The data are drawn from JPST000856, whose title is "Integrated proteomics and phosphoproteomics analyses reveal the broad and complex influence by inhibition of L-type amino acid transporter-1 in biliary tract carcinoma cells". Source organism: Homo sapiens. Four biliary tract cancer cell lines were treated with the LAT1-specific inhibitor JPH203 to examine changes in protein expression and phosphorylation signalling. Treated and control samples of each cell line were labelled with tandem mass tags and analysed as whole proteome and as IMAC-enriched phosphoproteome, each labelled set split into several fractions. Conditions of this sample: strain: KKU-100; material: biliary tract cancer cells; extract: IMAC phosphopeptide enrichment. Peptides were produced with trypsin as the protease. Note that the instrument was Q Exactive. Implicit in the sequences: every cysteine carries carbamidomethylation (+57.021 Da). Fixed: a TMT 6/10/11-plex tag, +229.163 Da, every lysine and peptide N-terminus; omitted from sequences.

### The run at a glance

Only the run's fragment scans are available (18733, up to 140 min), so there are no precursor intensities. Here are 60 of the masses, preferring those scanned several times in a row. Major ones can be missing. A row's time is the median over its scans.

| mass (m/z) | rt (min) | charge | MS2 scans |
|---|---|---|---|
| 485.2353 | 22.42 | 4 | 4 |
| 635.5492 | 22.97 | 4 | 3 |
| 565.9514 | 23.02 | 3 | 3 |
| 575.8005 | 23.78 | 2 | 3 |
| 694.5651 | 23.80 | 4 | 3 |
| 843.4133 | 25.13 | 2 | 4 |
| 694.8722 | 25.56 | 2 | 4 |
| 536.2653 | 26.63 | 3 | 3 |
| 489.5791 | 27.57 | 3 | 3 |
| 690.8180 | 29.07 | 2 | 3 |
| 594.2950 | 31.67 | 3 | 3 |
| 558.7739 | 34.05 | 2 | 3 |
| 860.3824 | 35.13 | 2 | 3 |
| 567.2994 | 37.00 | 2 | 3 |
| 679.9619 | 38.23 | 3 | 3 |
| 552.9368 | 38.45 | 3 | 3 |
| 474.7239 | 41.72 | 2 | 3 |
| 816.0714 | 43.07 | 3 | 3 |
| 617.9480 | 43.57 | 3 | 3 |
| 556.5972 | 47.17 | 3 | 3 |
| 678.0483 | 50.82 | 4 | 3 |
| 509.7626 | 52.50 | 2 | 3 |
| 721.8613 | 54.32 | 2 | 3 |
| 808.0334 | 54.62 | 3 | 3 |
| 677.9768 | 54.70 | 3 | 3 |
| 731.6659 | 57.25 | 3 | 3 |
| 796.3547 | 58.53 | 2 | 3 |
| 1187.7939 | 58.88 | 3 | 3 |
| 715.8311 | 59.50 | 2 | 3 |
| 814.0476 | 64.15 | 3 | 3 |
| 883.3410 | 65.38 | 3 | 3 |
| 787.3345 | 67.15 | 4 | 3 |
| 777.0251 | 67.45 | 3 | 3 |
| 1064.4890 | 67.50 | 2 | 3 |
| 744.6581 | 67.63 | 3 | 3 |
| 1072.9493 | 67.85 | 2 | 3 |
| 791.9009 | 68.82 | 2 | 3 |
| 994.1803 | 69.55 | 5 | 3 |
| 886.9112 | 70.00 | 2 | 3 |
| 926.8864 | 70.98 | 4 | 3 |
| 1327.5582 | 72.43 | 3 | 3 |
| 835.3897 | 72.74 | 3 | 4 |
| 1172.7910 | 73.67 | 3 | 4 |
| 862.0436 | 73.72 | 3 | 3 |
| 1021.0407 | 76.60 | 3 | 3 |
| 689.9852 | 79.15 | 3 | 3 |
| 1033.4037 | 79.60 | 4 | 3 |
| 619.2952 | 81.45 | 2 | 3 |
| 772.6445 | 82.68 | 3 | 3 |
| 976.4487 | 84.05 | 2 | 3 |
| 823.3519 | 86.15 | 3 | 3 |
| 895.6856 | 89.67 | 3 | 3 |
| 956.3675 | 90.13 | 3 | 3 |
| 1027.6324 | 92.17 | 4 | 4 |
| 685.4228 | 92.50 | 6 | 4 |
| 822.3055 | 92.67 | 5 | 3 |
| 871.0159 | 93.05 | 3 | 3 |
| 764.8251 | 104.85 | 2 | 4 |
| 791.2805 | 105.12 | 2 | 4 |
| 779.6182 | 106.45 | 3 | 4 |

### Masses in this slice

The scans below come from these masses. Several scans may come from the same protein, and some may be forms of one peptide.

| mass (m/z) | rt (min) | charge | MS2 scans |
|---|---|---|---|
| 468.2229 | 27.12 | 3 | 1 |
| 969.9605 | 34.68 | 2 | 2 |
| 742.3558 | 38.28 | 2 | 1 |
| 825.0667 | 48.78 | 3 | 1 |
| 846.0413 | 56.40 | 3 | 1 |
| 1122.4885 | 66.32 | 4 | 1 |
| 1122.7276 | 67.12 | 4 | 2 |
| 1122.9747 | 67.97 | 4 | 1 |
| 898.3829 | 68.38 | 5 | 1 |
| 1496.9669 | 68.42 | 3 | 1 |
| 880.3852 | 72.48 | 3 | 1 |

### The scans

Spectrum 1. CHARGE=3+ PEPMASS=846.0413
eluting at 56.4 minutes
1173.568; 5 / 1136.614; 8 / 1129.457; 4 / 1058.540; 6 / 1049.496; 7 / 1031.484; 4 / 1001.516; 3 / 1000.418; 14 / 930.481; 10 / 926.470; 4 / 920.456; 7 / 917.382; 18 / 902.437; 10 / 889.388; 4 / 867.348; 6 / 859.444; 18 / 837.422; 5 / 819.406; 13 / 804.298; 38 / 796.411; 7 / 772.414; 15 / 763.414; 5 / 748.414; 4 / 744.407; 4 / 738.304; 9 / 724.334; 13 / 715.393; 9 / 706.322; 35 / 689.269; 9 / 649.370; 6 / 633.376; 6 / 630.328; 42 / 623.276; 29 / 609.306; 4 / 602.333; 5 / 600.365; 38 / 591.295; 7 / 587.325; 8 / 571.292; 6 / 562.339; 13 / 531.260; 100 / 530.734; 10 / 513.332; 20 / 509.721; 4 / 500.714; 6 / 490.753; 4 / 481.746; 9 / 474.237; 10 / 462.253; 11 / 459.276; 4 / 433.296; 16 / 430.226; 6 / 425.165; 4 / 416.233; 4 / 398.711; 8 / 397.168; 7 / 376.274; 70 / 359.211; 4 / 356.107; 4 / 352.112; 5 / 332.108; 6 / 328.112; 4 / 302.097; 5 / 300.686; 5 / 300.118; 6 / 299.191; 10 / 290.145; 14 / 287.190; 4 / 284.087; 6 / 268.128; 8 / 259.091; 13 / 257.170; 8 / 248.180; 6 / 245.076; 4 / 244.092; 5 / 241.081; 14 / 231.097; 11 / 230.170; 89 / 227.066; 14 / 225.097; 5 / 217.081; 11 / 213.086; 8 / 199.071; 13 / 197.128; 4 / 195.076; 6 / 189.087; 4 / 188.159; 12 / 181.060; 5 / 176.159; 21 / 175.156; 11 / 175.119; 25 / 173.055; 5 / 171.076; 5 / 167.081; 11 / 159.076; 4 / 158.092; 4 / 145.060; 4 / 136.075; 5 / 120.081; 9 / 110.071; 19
Peptide candidates:
  S[+79.9663]YEDLTESEDGAASGDSHK	0.99
Source protein: Vacuolar fusion protein MON1 homolog A (MON1A, Q86VX9)
Identified fragments: 376.274 y1 +K, 513.332 y2 +H, 257.170 y2++, 600.365 y3 +S, 300.686 y3++, 715.393 y4 +D, 772.414 y5 +G, 859.444 y6 +S, 430.226 y6++, 930.481 y7 +A, 1001.516 y8 +A, 1058.540 y9 +G, 1173.568 y10 +D, 397.168 b1 +S[+79.9663], 689.269 b3 +YE, 804.298 b4 +D, 917.382 b5 +L, 462.253 b2-H3PO4, 591.295 b3-H3PO4, 706.322 b4-H3PO4, 819.406 b5-H3PO4, 920.456 b6-H3PO4, 1000.418 b6-H2O, 1049.496 b7-H3PO4, 1129.457 b7-H2O, 889.388 a5, 244.092 int. DGA, 284.087 int. EDG-H2O, 302.097 int. EDG, 332.108 int. SED, 110.071 immonium H, 136.075 immonium Y, 230.170 intact tag

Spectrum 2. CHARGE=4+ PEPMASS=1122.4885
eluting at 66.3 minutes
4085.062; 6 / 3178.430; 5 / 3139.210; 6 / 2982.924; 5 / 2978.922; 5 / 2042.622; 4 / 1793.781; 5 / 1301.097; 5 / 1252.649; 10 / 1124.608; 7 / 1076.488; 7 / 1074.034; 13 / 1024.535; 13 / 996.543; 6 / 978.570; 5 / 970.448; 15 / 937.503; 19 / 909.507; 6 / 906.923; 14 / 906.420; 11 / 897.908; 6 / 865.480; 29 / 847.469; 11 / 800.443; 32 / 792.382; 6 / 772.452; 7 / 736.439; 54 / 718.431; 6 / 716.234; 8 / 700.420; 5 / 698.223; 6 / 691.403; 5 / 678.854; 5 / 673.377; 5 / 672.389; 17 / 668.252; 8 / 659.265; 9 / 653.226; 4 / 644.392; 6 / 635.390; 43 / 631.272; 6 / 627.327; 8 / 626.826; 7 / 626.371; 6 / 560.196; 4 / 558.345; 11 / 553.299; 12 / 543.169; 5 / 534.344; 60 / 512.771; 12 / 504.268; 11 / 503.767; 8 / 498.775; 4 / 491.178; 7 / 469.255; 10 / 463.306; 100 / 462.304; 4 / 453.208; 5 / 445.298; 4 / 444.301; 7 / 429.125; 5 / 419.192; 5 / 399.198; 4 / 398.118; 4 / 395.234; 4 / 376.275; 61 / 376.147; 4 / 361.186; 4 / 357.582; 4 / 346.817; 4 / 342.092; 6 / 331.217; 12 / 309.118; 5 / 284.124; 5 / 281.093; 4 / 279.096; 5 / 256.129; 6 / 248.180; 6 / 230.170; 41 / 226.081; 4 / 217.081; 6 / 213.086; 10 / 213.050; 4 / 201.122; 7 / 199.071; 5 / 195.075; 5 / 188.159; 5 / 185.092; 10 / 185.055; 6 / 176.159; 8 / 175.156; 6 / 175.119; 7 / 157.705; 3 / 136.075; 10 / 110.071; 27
Peptide candidates:
  TINNQHSVESQDNDQPDYDS[+79.9663]VAS[+79.9663]DEDTDLETTASK	0.25
  TINNQHSVESQDNDQPDY[+79.9663]DS[+79.9663]VASDEDTDLETTASK	0.15
  TINNQHSVESQDNDQPDYDS[+79.9663]VASDEDT[+79.9663]DLETTASK	0.15
  TINNQHSVESQDNDQPDYDSVAS[+79.9663]DEDT[+79.9663]DLETTASK	0.15
Source protein: ARF GTPase-activating protein GIT2 (GIT2, Q14161), if the peptide is right
Identified fragments under the best match: 376.275 y1 +K, 463.306 y2 +S, 534.344 y3 +A, 635.390 y4 +T, 736.439 y5 +T, 865.480 y6 +E, 978.570 y7 +L, 331.217 b1 +T, 444.301 b2 +I, 558.345 b3 +N, 672.389 b4 +N, 800.443 b5 +Q, 937.503 b6 +H, 469.255 b6++, 1024.535 b7 +S, 512.771 b7++, 1252.649 b9 +VE, 626.826 b9++, 906.420 b14++, 970.448 b15++ +Q, 1076.488 b17++ +PD, 445.298 y2-H2O, 718.431 y5-H2O, 847.469 y6-H2O, 503.767 b7-H2O++, 553.299 b8-H2O++, 897.908 b14-NH3++, 644.392 a4, 772.452 a5, 909.507 a6, 996.543 a7, 185.092 int. PD-CO, 199.071 int. ES-H2O, 213.086 int. PD, 217.081 int. ES, 279.096 int. DY, 376.147 int. PDY, 453.208 int. HSVE, 491.178 int. PDYD, 110.071 immonium H, 136.075 immonium Y, 230.170 intact tag, 627.327 b9++ M+1, 906.923 b14++ M+1

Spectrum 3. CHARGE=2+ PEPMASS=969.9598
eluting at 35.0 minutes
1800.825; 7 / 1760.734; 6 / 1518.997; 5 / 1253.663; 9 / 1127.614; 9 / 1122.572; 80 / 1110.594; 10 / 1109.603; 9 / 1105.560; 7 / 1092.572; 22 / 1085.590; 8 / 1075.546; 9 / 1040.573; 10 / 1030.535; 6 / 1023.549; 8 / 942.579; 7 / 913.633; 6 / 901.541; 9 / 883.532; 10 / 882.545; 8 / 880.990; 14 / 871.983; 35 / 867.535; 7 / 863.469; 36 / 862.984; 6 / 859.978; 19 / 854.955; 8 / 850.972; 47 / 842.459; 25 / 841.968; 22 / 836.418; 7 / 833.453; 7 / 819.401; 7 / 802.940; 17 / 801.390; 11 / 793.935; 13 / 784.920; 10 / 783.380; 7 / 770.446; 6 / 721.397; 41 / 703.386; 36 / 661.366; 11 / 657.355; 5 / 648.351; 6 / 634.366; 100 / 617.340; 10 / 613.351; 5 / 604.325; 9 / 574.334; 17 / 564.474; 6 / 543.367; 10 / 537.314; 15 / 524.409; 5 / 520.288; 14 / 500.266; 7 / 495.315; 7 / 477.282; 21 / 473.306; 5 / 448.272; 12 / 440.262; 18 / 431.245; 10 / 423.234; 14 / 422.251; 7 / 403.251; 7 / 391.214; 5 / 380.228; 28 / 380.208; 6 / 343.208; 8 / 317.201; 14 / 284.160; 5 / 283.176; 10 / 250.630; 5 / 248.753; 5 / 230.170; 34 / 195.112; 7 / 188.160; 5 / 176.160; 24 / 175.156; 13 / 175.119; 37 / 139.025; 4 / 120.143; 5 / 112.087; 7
Peptide candidates:
  SNS[+79.9663]LRRDS[+79.9663]PPPPAR	0.98
Source protein: Serine/threonine-protein kinase PAK 4 (PAK4, O96013)
Identified fragments: 175.119 y1 +R, 343.208 y3 +PA, 440.262 y4 +P, 537.314 y5 +P, 634.366 y6 +P, 317.201 b1 +S, 431.245 b2 +N, 422.251 y4-H2O, 423.234 y4-NH3, 520.288 y5-NH3, 617.340 y6-NH3, 703.386 y7-H3PO4, 500.266 b3-H3PO4, 613.351 b4-H3PO4, 1040.573 b7-H3PO4, 403.251 a2, 112.087 immonium R-NH3, 230.170 intact tag

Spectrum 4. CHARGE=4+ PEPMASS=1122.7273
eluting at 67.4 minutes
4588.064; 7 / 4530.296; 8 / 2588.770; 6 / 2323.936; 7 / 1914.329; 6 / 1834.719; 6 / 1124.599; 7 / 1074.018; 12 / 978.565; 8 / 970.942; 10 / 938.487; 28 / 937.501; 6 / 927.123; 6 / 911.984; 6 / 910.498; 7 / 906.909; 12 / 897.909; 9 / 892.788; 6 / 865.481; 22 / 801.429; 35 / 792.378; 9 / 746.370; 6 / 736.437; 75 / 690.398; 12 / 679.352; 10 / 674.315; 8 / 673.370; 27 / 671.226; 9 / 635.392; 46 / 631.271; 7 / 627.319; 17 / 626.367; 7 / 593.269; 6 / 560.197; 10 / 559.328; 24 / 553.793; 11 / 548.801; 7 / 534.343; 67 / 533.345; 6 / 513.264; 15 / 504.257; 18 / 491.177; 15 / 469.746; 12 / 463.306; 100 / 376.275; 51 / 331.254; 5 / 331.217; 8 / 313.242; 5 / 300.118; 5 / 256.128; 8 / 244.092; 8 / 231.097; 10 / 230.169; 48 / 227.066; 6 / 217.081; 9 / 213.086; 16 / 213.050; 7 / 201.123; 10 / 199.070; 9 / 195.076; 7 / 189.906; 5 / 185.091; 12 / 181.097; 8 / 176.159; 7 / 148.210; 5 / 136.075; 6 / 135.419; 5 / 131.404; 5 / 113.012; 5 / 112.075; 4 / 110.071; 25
Peptide candidates:
  TIN[+0.9840]NQHS[+79.9663]VES[+79.9663]QDNDQPDYDSVASDEDTDLETTASK	0.90
Source protein: ARF GTPase-activating protein GIT2 (GIT2, Q14161)
Identified fragments: 376.275 y1 +K, 463.306 y2 +S, 534.343 y3 +A, 635.392 y4 +T, 736.437 y5 +T, 865.481 y6 +E, 978.565 y7 +L, 331.217 b1 +T, 559.328 b3 +IN[+0.9840], 673.370 b4 +N, 801.429 b5 +Q, 938.487 b6 +H, 469.746 b6++, 504.257 b7-H3PO4++, 553.793 b8-H3PO4++, 910.498 a6, 185.091 int. PD-CO, 199.070 int. DT-H2O, 213.086 int. PD, 217.081 int. DT, 231.097 int. ET, 244.092 int. QD, 491.177 int. PDYD, 110.071 immonium H, 136.075 immonium Y, 230.169 intact tag

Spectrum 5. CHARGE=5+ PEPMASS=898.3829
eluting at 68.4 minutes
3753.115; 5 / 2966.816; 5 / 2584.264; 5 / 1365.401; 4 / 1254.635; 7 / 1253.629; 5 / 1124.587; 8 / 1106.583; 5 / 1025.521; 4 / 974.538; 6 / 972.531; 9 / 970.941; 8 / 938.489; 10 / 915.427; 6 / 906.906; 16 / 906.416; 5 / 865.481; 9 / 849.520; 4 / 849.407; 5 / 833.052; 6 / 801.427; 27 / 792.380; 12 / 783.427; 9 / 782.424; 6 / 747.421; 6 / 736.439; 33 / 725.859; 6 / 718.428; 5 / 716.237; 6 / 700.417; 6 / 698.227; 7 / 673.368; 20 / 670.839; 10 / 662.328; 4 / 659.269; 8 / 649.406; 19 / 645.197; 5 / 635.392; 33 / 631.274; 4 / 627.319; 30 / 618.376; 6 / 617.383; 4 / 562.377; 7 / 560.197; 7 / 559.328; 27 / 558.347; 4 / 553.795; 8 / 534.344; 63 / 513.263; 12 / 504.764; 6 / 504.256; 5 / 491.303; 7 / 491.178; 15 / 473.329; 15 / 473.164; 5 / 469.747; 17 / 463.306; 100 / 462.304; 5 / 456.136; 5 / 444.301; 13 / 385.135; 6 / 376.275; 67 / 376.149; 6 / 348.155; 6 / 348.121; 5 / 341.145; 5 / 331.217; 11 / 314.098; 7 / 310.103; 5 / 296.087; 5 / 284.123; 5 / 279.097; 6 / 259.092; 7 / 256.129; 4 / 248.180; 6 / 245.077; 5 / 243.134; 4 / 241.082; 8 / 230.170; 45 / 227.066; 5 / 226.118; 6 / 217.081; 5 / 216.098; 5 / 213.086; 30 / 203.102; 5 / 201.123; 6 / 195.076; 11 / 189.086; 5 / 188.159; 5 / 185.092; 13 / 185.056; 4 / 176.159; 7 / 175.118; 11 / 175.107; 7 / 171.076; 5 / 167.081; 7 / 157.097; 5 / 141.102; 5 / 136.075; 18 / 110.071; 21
Same neutral mass as scan 4, at another charge. A modification may sit on another residue here, which would move the fragments between the two sites. Recurring here: that scan's b6, b6++, y1, y2, y3, y4, y5 and y6.
Peptide candidates:
  TIN[+0.9840]NQHSVESQDNDQPDY[+79.9663]DS[+79.9663]VASDEDTDLETTASK	0.75
  TINN[+0.9840]QHSVESQDNDQPDY[+79.9663]DS[+79.9663]VASDEDTDLETTASK	0.15
Source protein: ARF GTPase-activating protein GIT2 (GIT2, Q14161)
Identified fragments under the best match: 376.275 y1 +K, 463.306 y2 +S, 534.344 y3 +A, 635.392 y4 +T, 736.439 y5 +T, 865.481 y6 +E, 331.217 b1 +T, 444.301 b2 +I, 559.328 b3 +N[+0.9840], 673.368 b4 +N, 801.427 b5 +Q, 938.489 b6 +H, 469.747 b6++, 1025.521 b7 +S, 513.263 b7++, 1124.587 b8 +V, 1253.629 b9 +E, 627.319 b9++, 670.839 b10++ +S, 792.380 b12++ +QD, 906.906 b14++ +ND, 970.941 b15++ +Q, 617.383 y4-H2O, 718.428 y5-H2O, 504.256 b7-H2O++, 1106.583 b8-H2O, 553.795 b8-H2O++, 725.859 b11-H2O++, 175.107 int. TT-CO, 185.092 int. PD-CO, 189.086 int. ES-CO, 203.102 int. TT, 213.086 int. PD, 216.098 int. SQ, 217.081 int. ES, 226.118 int. QP, 227.066 int. DE-H2O, 243.134 int. LE, 245.077 int. DE, 341.145 int. DQP, 473.164 int. QDND, 110.071 immonium H, 136.075 immonium Y, 230.170 intact tag, 1254.635 b9 M+1

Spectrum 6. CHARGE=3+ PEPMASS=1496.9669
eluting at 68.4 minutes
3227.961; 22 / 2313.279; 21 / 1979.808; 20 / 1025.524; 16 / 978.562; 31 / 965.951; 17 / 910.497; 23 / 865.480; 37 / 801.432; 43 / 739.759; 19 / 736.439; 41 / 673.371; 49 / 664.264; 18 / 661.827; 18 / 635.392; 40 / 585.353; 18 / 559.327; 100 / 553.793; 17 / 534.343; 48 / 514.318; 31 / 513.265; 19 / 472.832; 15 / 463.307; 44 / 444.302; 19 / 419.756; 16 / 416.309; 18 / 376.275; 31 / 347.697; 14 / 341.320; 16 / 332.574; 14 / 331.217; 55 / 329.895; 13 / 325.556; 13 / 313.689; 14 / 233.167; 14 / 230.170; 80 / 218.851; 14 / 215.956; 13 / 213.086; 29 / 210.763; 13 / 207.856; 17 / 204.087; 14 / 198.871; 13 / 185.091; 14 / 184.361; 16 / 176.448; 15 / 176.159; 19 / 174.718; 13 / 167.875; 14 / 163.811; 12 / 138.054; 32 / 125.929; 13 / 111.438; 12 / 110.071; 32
Peptide candidates:
  TIN[+0.9840]NQHS[+79.9663]VES[+79.9663]QDNDQPDYDSVASDEDTDLETTASK at M+1	0.90
Source protein: ARF GTPase-activating protein GIT2 (GIT2, Q14161)
Identified fragments: 376.275 y1 +K, 463.307 y2 +S, 534.343 y3 +A, 635.392 y4 +T, 736.439 y5 +T, 865.480 y6 +E, 978.562 y7 +L, 331.217 b1 +T, 444.302 b2 +I, 559.327 b3 +N[+0.9840], 673.371 b4 +N, 801.432 b5 +Q, 553.793 b8-H3PO4++, 416.309 a2, 185.091 int. PD-CO, 213.086 int. PD, 110.071 immonium H, 230.170 intact tag

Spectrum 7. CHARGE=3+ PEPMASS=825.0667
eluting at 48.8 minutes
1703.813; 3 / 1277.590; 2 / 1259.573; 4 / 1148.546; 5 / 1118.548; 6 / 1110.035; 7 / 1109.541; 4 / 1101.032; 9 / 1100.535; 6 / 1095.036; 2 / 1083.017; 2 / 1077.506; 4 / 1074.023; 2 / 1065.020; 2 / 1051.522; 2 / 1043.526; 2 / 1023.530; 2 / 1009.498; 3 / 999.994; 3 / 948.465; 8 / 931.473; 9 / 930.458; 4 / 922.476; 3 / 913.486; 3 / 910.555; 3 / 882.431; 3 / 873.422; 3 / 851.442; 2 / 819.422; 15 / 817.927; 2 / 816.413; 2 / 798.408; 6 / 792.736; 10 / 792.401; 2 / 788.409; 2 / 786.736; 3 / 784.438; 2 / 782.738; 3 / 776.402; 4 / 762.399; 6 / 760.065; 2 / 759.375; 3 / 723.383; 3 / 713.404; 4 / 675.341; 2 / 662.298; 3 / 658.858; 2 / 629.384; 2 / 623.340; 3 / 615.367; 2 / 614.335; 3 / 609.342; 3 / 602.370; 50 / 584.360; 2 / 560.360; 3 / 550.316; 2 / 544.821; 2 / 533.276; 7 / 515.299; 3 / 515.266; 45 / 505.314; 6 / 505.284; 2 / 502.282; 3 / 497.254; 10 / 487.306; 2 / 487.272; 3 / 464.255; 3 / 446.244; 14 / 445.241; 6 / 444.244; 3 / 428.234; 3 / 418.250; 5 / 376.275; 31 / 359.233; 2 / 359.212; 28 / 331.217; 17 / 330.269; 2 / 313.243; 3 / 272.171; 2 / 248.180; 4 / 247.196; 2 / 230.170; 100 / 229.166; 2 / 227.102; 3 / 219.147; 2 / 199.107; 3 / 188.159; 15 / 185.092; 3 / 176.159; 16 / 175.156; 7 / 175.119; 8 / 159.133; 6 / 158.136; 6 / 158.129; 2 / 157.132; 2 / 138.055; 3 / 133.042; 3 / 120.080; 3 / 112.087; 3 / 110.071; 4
Peptide candidates:
  ESS[+79.9663]PEKEAEEGCPEK	0.98
Source protein: 17S U2 SnRNP complex component HTATSF1 (HTATSF1, O43719)
Identified fragments: 376.275 y1 +K, 505.314 y2 +E, 602.370 y3 +P, 762.399 y4 +C, 819.422 y5 +G, 948.465 y6 +E, 1077.506 y7 +E, 1148.546 y8 +A, 1277.590 y9 +E, 817.927 y10++ +K, 359.212 b1 +E, 446.244 b2 +S, 487.306 y2-H2O, 584.360 y3-H2O, 930.458 y6-H2O, 1259.573 y9-H2O, 428.234 b2-H2O, 515.266 b3-H3PO4, 614.335 b7-H3PO4++, 331.217 a1, 418.250 a2, 792.401 precursor-H3PO4+++, 199.107 int. PE-CO, 227.102 int. PE, 713.404 int. PEKE, 784.438 int. PEKEA, 913.486 int. PEKEAE, 133.042 immonium C(cam), 230.170 intact tag

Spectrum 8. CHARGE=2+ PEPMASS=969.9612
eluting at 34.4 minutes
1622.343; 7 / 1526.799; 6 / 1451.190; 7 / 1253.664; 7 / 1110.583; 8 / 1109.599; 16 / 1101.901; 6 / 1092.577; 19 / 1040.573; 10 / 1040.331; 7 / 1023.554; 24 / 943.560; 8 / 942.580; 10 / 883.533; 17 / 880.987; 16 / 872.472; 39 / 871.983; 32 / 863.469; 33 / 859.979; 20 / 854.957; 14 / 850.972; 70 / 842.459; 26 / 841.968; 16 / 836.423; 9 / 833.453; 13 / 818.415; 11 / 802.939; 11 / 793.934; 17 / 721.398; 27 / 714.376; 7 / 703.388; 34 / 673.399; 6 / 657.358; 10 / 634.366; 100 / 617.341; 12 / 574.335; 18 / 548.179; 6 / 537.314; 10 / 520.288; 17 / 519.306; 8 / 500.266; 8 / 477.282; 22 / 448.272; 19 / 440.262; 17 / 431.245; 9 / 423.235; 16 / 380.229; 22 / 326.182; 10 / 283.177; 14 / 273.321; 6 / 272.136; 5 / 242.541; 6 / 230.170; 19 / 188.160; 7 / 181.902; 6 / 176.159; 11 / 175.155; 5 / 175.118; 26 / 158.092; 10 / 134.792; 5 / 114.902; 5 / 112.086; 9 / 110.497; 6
Same precursor as scan 3. Recurring here: scan 3's b2, y1, y4, y5 and y6.
Peptide candidates:
  SNS[+79.9663]LRRDS[+79.9663]PPPPAR	0.80
  S[+79.9663]NSLRRDS[+79.9663]PPPPAR	0.15
Source protein: Serine/threonine-protein kinase PAK 4 (PAK4, O96013)
Identified fragments under the best match: 175.118 y1 +R, 440.262 y4 +PPA, 537.314 y5 +P, 634.366 y6 +P, 431.245 b2 +SN, 158.092 y1-NH3, 326.182 y3-NH3, 423.235 y4-NH3, 520.288 y5-NH3, 617.341 y6-NH3, 703.388 y7-H3PO4, 818.415 y8-H3PO4, 500.266 b3-H3PO4, 1040.573 b7-H3PO4, 112.086 immonium R-NH3, 230.170 intact tag

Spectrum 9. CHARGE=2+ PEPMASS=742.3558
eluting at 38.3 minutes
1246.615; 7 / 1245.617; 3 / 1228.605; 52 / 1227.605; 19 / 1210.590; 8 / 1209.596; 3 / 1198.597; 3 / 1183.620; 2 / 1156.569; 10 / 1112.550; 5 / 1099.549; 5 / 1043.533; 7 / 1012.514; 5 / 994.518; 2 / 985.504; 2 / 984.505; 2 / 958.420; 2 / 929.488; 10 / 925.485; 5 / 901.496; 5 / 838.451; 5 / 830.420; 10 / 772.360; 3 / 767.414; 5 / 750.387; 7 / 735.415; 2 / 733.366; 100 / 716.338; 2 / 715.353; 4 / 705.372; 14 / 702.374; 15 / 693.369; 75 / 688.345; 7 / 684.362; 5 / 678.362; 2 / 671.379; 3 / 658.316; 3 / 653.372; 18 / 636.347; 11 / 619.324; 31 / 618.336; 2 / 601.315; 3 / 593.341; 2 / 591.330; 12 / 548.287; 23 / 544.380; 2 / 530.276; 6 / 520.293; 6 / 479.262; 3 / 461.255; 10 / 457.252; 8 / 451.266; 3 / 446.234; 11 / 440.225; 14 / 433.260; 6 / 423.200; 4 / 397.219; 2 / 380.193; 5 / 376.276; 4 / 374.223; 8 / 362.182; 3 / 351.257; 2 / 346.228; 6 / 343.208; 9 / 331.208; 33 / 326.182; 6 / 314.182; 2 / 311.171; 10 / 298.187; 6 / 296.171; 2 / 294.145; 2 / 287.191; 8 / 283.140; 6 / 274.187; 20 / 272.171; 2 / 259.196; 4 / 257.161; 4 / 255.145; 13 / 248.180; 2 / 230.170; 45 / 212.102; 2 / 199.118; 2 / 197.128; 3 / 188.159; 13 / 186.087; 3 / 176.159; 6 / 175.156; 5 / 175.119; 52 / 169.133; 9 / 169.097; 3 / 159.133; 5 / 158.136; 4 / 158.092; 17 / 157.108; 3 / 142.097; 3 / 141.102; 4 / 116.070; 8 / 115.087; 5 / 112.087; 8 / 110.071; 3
Peptide candidates:
  GSSSANPVNS[+79.9663]VR	0.99
Source protein: Kinesin-like protein KIF2C (KIF2C, Q99661)
Identified fragments: 175.119 y1 +R, 274.187 y2 +V, 287.191 b1 +G, 374.223 b2 +S, 461.255 b3 +S, 548.287 b4 +S, 619.324 b5 +A, 733.366 b6 +N, 830.420 b7 +P, 929.488 b8 +V, 1043.533 b9 +N, 157.108 y1-H2O, 158.092 y1-NH3, 257.161 y2-NH3, 343.208 y3-H3PO4, 457.252 y4-H3PO4, 653.372 y6-H3PO4, 767.414 y7-H3PO4, 838.451 y8-H3PO4, 925.485 y9-H3PO4, 1012.514 y10-H3PO4, 1099.549 y11-H3PO4, 530.276 b4-H2O, 601.315 b5-H2O, 715.353 b6-H2O, 716.338 b6-NH3, 1112.550 b10-H3PO4, 259.196 a1, 346.228 a2, 433.260 a3, 520.293 a4, 591.330 a5, 705.372 a6, 901.496 a8, 693.369 precursor-H3PO4++, 169.133 int. PV-CO, 186.087 int. AN, 197.128 int. PV, 212.102 int. NP, 283.140 int. ANP, 311.171 int. NPV, 112.087 immonium R-NH3, 230.170 intact tag

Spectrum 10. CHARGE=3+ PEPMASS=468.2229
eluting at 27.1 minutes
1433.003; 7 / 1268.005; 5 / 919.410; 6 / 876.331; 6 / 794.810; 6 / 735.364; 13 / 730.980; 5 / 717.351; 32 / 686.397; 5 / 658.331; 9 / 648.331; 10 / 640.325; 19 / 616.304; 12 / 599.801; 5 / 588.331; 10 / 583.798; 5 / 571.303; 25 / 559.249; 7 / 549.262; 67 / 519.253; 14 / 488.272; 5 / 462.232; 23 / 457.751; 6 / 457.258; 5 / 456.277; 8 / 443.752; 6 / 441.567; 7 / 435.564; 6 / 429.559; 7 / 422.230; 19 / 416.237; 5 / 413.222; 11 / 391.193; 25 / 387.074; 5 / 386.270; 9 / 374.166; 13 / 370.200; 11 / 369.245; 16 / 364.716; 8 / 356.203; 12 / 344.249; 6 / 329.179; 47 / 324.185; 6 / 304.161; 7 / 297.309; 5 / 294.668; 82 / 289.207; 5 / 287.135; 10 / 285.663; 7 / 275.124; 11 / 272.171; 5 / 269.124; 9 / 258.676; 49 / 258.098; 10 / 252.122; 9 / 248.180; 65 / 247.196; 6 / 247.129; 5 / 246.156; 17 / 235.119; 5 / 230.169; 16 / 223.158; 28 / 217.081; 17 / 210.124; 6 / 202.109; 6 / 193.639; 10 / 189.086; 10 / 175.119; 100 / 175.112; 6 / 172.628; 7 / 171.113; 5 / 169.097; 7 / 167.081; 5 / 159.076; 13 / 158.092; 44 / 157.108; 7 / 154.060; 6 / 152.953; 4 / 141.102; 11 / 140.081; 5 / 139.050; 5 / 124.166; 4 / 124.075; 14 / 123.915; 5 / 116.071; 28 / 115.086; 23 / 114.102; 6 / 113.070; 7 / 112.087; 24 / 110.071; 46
Peptide candidates:
  RSDS[+79.9663]VSASER	0.99
Source protein: 17S U2 SnRNP complex component HTATSF1 (HTATSF1, O43719)
Identified fragments: 175.119 y1 +R, 304.161 y2 +E, 391.193 y3 +S, 462.232 y4 +A, 549.262 y5 +S, 648.331 y6 +V, 386.270 b1 +R, 193.639 b1++, 588.331 b3 +SD, 294.668 b3++, 157.108 y1-H2O, 158.092 y1-NH3, 287.135 y2-NH3, 374.166 y3-NH3, 717.351 y7-H3PO4, 919.410 y9-H3PO4, 456.277 b2-NH3, 571.303 b3-NH3, 285.663 b3-H2O++, 329.179 b4-H3PO4++, 422.230 b6-H3PO4++, 457.751 b7-H3PO4++, 435.564 precursor-H3PO4+++, 159.076 int. SA, 189.086 int. SE-CO, 217.081 int. SE, 112.087 immonium R-NH3, 230.169 intact tag

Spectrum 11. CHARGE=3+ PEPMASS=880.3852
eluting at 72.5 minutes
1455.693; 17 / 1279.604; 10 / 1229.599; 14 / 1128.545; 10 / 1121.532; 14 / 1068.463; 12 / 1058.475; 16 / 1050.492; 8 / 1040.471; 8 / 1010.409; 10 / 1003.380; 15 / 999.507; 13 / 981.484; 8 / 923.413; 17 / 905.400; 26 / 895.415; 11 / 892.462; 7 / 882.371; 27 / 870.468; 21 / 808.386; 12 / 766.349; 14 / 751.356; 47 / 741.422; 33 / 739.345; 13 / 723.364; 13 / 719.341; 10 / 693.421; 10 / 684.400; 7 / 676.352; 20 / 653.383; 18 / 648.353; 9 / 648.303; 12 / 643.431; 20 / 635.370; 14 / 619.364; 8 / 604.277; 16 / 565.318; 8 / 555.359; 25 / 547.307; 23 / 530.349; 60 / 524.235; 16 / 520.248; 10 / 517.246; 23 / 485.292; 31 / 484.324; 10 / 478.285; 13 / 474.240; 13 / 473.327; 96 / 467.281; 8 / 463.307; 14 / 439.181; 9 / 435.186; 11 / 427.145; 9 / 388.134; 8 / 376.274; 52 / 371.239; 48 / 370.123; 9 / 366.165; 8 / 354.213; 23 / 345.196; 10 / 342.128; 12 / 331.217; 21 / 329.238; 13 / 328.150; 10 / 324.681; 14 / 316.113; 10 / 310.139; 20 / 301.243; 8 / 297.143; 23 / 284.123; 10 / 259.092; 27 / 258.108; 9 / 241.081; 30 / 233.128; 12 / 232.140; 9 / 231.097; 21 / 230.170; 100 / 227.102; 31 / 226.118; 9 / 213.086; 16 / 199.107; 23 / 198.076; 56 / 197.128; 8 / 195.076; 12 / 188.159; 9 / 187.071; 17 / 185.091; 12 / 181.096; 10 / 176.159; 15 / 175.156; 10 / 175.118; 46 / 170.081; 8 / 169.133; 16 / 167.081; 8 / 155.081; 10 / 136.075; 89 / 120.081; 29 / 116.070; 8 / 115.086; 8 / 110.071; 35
Peptide candidates:
  TFS[+79.9663]ECSYPETEEEGEALPVR	0.55
  TFSECS[+79.9663]YPETEEEGEALPVR	0.30
  TFSECSY[+79.9663]PETEEEGEALPVR	0.15
Source protein: DENN domain-containing protein 2B (DENND2B, P78524)
Identified fragments under the best match: 175.118 y1 +R, 371.239 y3 +PV, 484.324 y4 +L, 555.359 y5 +A, 684.400 y6 +E, 741.422 y7 +G, 870.468 y8 +E, 999.507 y9 +E, 1128.545 y10 +E, 1229.599 y11 +T, 1455.693 y13 +PE, 331.217 b1 +T, 478.285 b2 +F, 354.213 y3-NH3, 719.341 y13-H2O++, 547.307 b3-H3PO4, 676.352 b4-H3PO4, 923.413 b6-H3PO4, 1003.380 b6-H2O, 258.108 int. GEA, 310.139 int. PET-H2O, 316.113 int. EEG, 328.150 int. PET, 370.123 int. EEE-H2O, 388.134 int. EEE, 120.081 immonium F, 136.075 immonium Y, 230.170 intact tag

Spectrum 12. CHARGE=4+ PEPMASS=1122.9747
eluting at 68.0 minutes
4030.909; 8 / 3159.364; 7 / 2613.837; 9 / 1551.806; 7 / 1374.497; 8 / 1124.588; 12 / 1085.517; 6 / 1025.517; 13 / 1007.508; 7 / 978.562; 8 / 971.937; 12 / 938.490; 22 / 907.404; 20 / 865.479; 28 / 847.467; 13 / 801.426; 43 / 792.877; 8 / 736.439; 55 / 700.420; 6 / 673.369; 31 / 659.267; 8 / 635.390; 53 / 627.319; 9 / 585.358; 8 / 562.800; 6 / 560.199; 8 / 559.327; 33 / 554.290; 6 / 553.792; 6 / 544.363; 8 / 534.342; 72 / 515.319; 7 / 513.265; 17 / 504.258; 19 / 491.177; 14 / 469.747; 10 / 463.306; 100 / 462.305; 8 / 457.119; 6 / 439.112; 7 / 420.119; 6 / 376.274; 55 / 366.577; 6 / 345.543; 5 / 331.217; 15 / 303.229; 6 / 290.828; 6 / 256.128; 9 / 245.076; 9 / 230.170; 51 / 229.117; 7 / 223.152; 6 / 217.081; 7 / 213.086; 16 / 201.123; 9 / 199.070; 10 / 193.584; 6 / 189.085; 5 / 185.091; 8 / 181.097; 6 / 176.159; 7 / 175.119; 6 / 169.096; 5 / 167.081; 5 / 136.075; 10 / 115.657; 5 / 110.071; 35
Peptide candidates:
  TIN[+0.9840]NQHS[+79.9663]VES[+79.9663]QDNDQPDYDSVASDEDTDLETTASK at M+1	0.90
Source protein: ARF GTPase-activating protein GIT2 (GIT2, Q14161)
Identified fragments: 376.274 y1 +K, 463.306 y2 +S, 534.342 y3 +A, 635.390 y4 +T, 736.439 y5 +T, 865.479 y6 +E, 978.562 y7 +L, 331.217 b1 +T, 559.327 b3 +IN[+0.9840], 673.369 b4 +N, 801.426 b5 +Q, 938.490 b6 +H, 469.747 b6++, 223.152 y2-H2O++, 847.467 y6-H2O, 1007.508 b7-H3PO4, 504.258 b7-H3PO4++, 553.792 b8-H3PO4++, 185.091 int. PD-CO, 189.085 int. DT-CO, 199.070 int. DT-H2O, 201.123 int. IN[+0.9840]-CO, 213.086 int. PD, 217.081 int. DT, 229.117 int. IN[+0.9840], 245.076 int. DE, 491.177 int. PDYD, 110.071 immonium H, 136.075 immonium Y, 230.170 intact tag, 554.290 b8-H3PO4++ M+1

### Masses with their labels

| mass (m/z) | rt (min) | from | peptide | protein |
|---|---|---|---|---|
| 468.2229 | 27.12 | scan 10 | RSDS[+79.9663]VSASER | HTATSF1 |
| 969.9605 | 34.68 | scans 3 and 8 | SNS[+79.9663]LRRDS[+79.9663]PPPPAR | PAK4 |
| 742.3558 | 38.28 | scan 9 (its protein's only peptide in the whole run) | GSSSANPVNS[+79.9663]VR | KIF2C (rests on one peptide) |
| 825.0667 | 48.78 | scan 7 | ESS[+79.9663]PEKEAEEGCPEK | HTATSF1 |
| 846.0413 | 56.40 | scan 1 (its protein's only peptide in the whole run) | S[+79.9663]YEDLTESEDGAASGDSHK | MON1A (rests on one peptide) |
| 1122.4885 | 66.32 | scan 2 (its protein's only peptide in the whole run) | TINNQHSVESQDNDQPDYDS[+79.9663]VAS[+79.9663]DEDTDLETTASK (only a guess) | GIT2, if the peptide is right (rests on one peptide) |
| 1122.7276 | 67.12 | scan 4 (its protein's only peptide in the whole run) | TIN[+0.9840]NQHS[+79.9663]VES[+79.9663]QDNDQPDYDSVASDEDTDLETTASK | GIT2 (rests on one peptide) |
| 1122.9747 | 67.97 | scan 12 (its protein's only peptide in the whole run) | TIN[+0.9840]NQHS[+79.9663]VES[+79.9663]QDNDQPDYDSVASDEDTDLETTASK at M+1 | GIT2 (rests on one peptide) |
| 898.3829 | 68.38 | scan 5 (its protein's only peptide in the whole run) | TIN[+0.9840]NQHSVESQDNDQPDY[+79.9663]DS[+79.9663]VASDEDTDLETTASK (uncertain) | GIT2 (rests on one peptide) |
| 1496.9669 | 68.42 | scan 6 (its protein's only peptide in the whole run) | TIN[+0.9840]NQHS[+79.9663]VES[+79.9663]QDNDQPDYDSVASDEDTDLETTASK at M+1 | GIT2 (rests on one peptide) |
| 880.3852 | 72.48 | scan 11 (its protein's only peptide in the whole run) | TFS[+79.9663]ECSYPETEEEGEALPVR (site uncertain) | DENND2B (rests on one peptide) |

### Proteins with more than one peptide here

- Scans 7 and 10: 2 peptides of 17S U2 SnRNP complex component HTATSF1 (HTATSF1, O43719). These scans cover residues 384-393 and 451-465 of its 755 residues.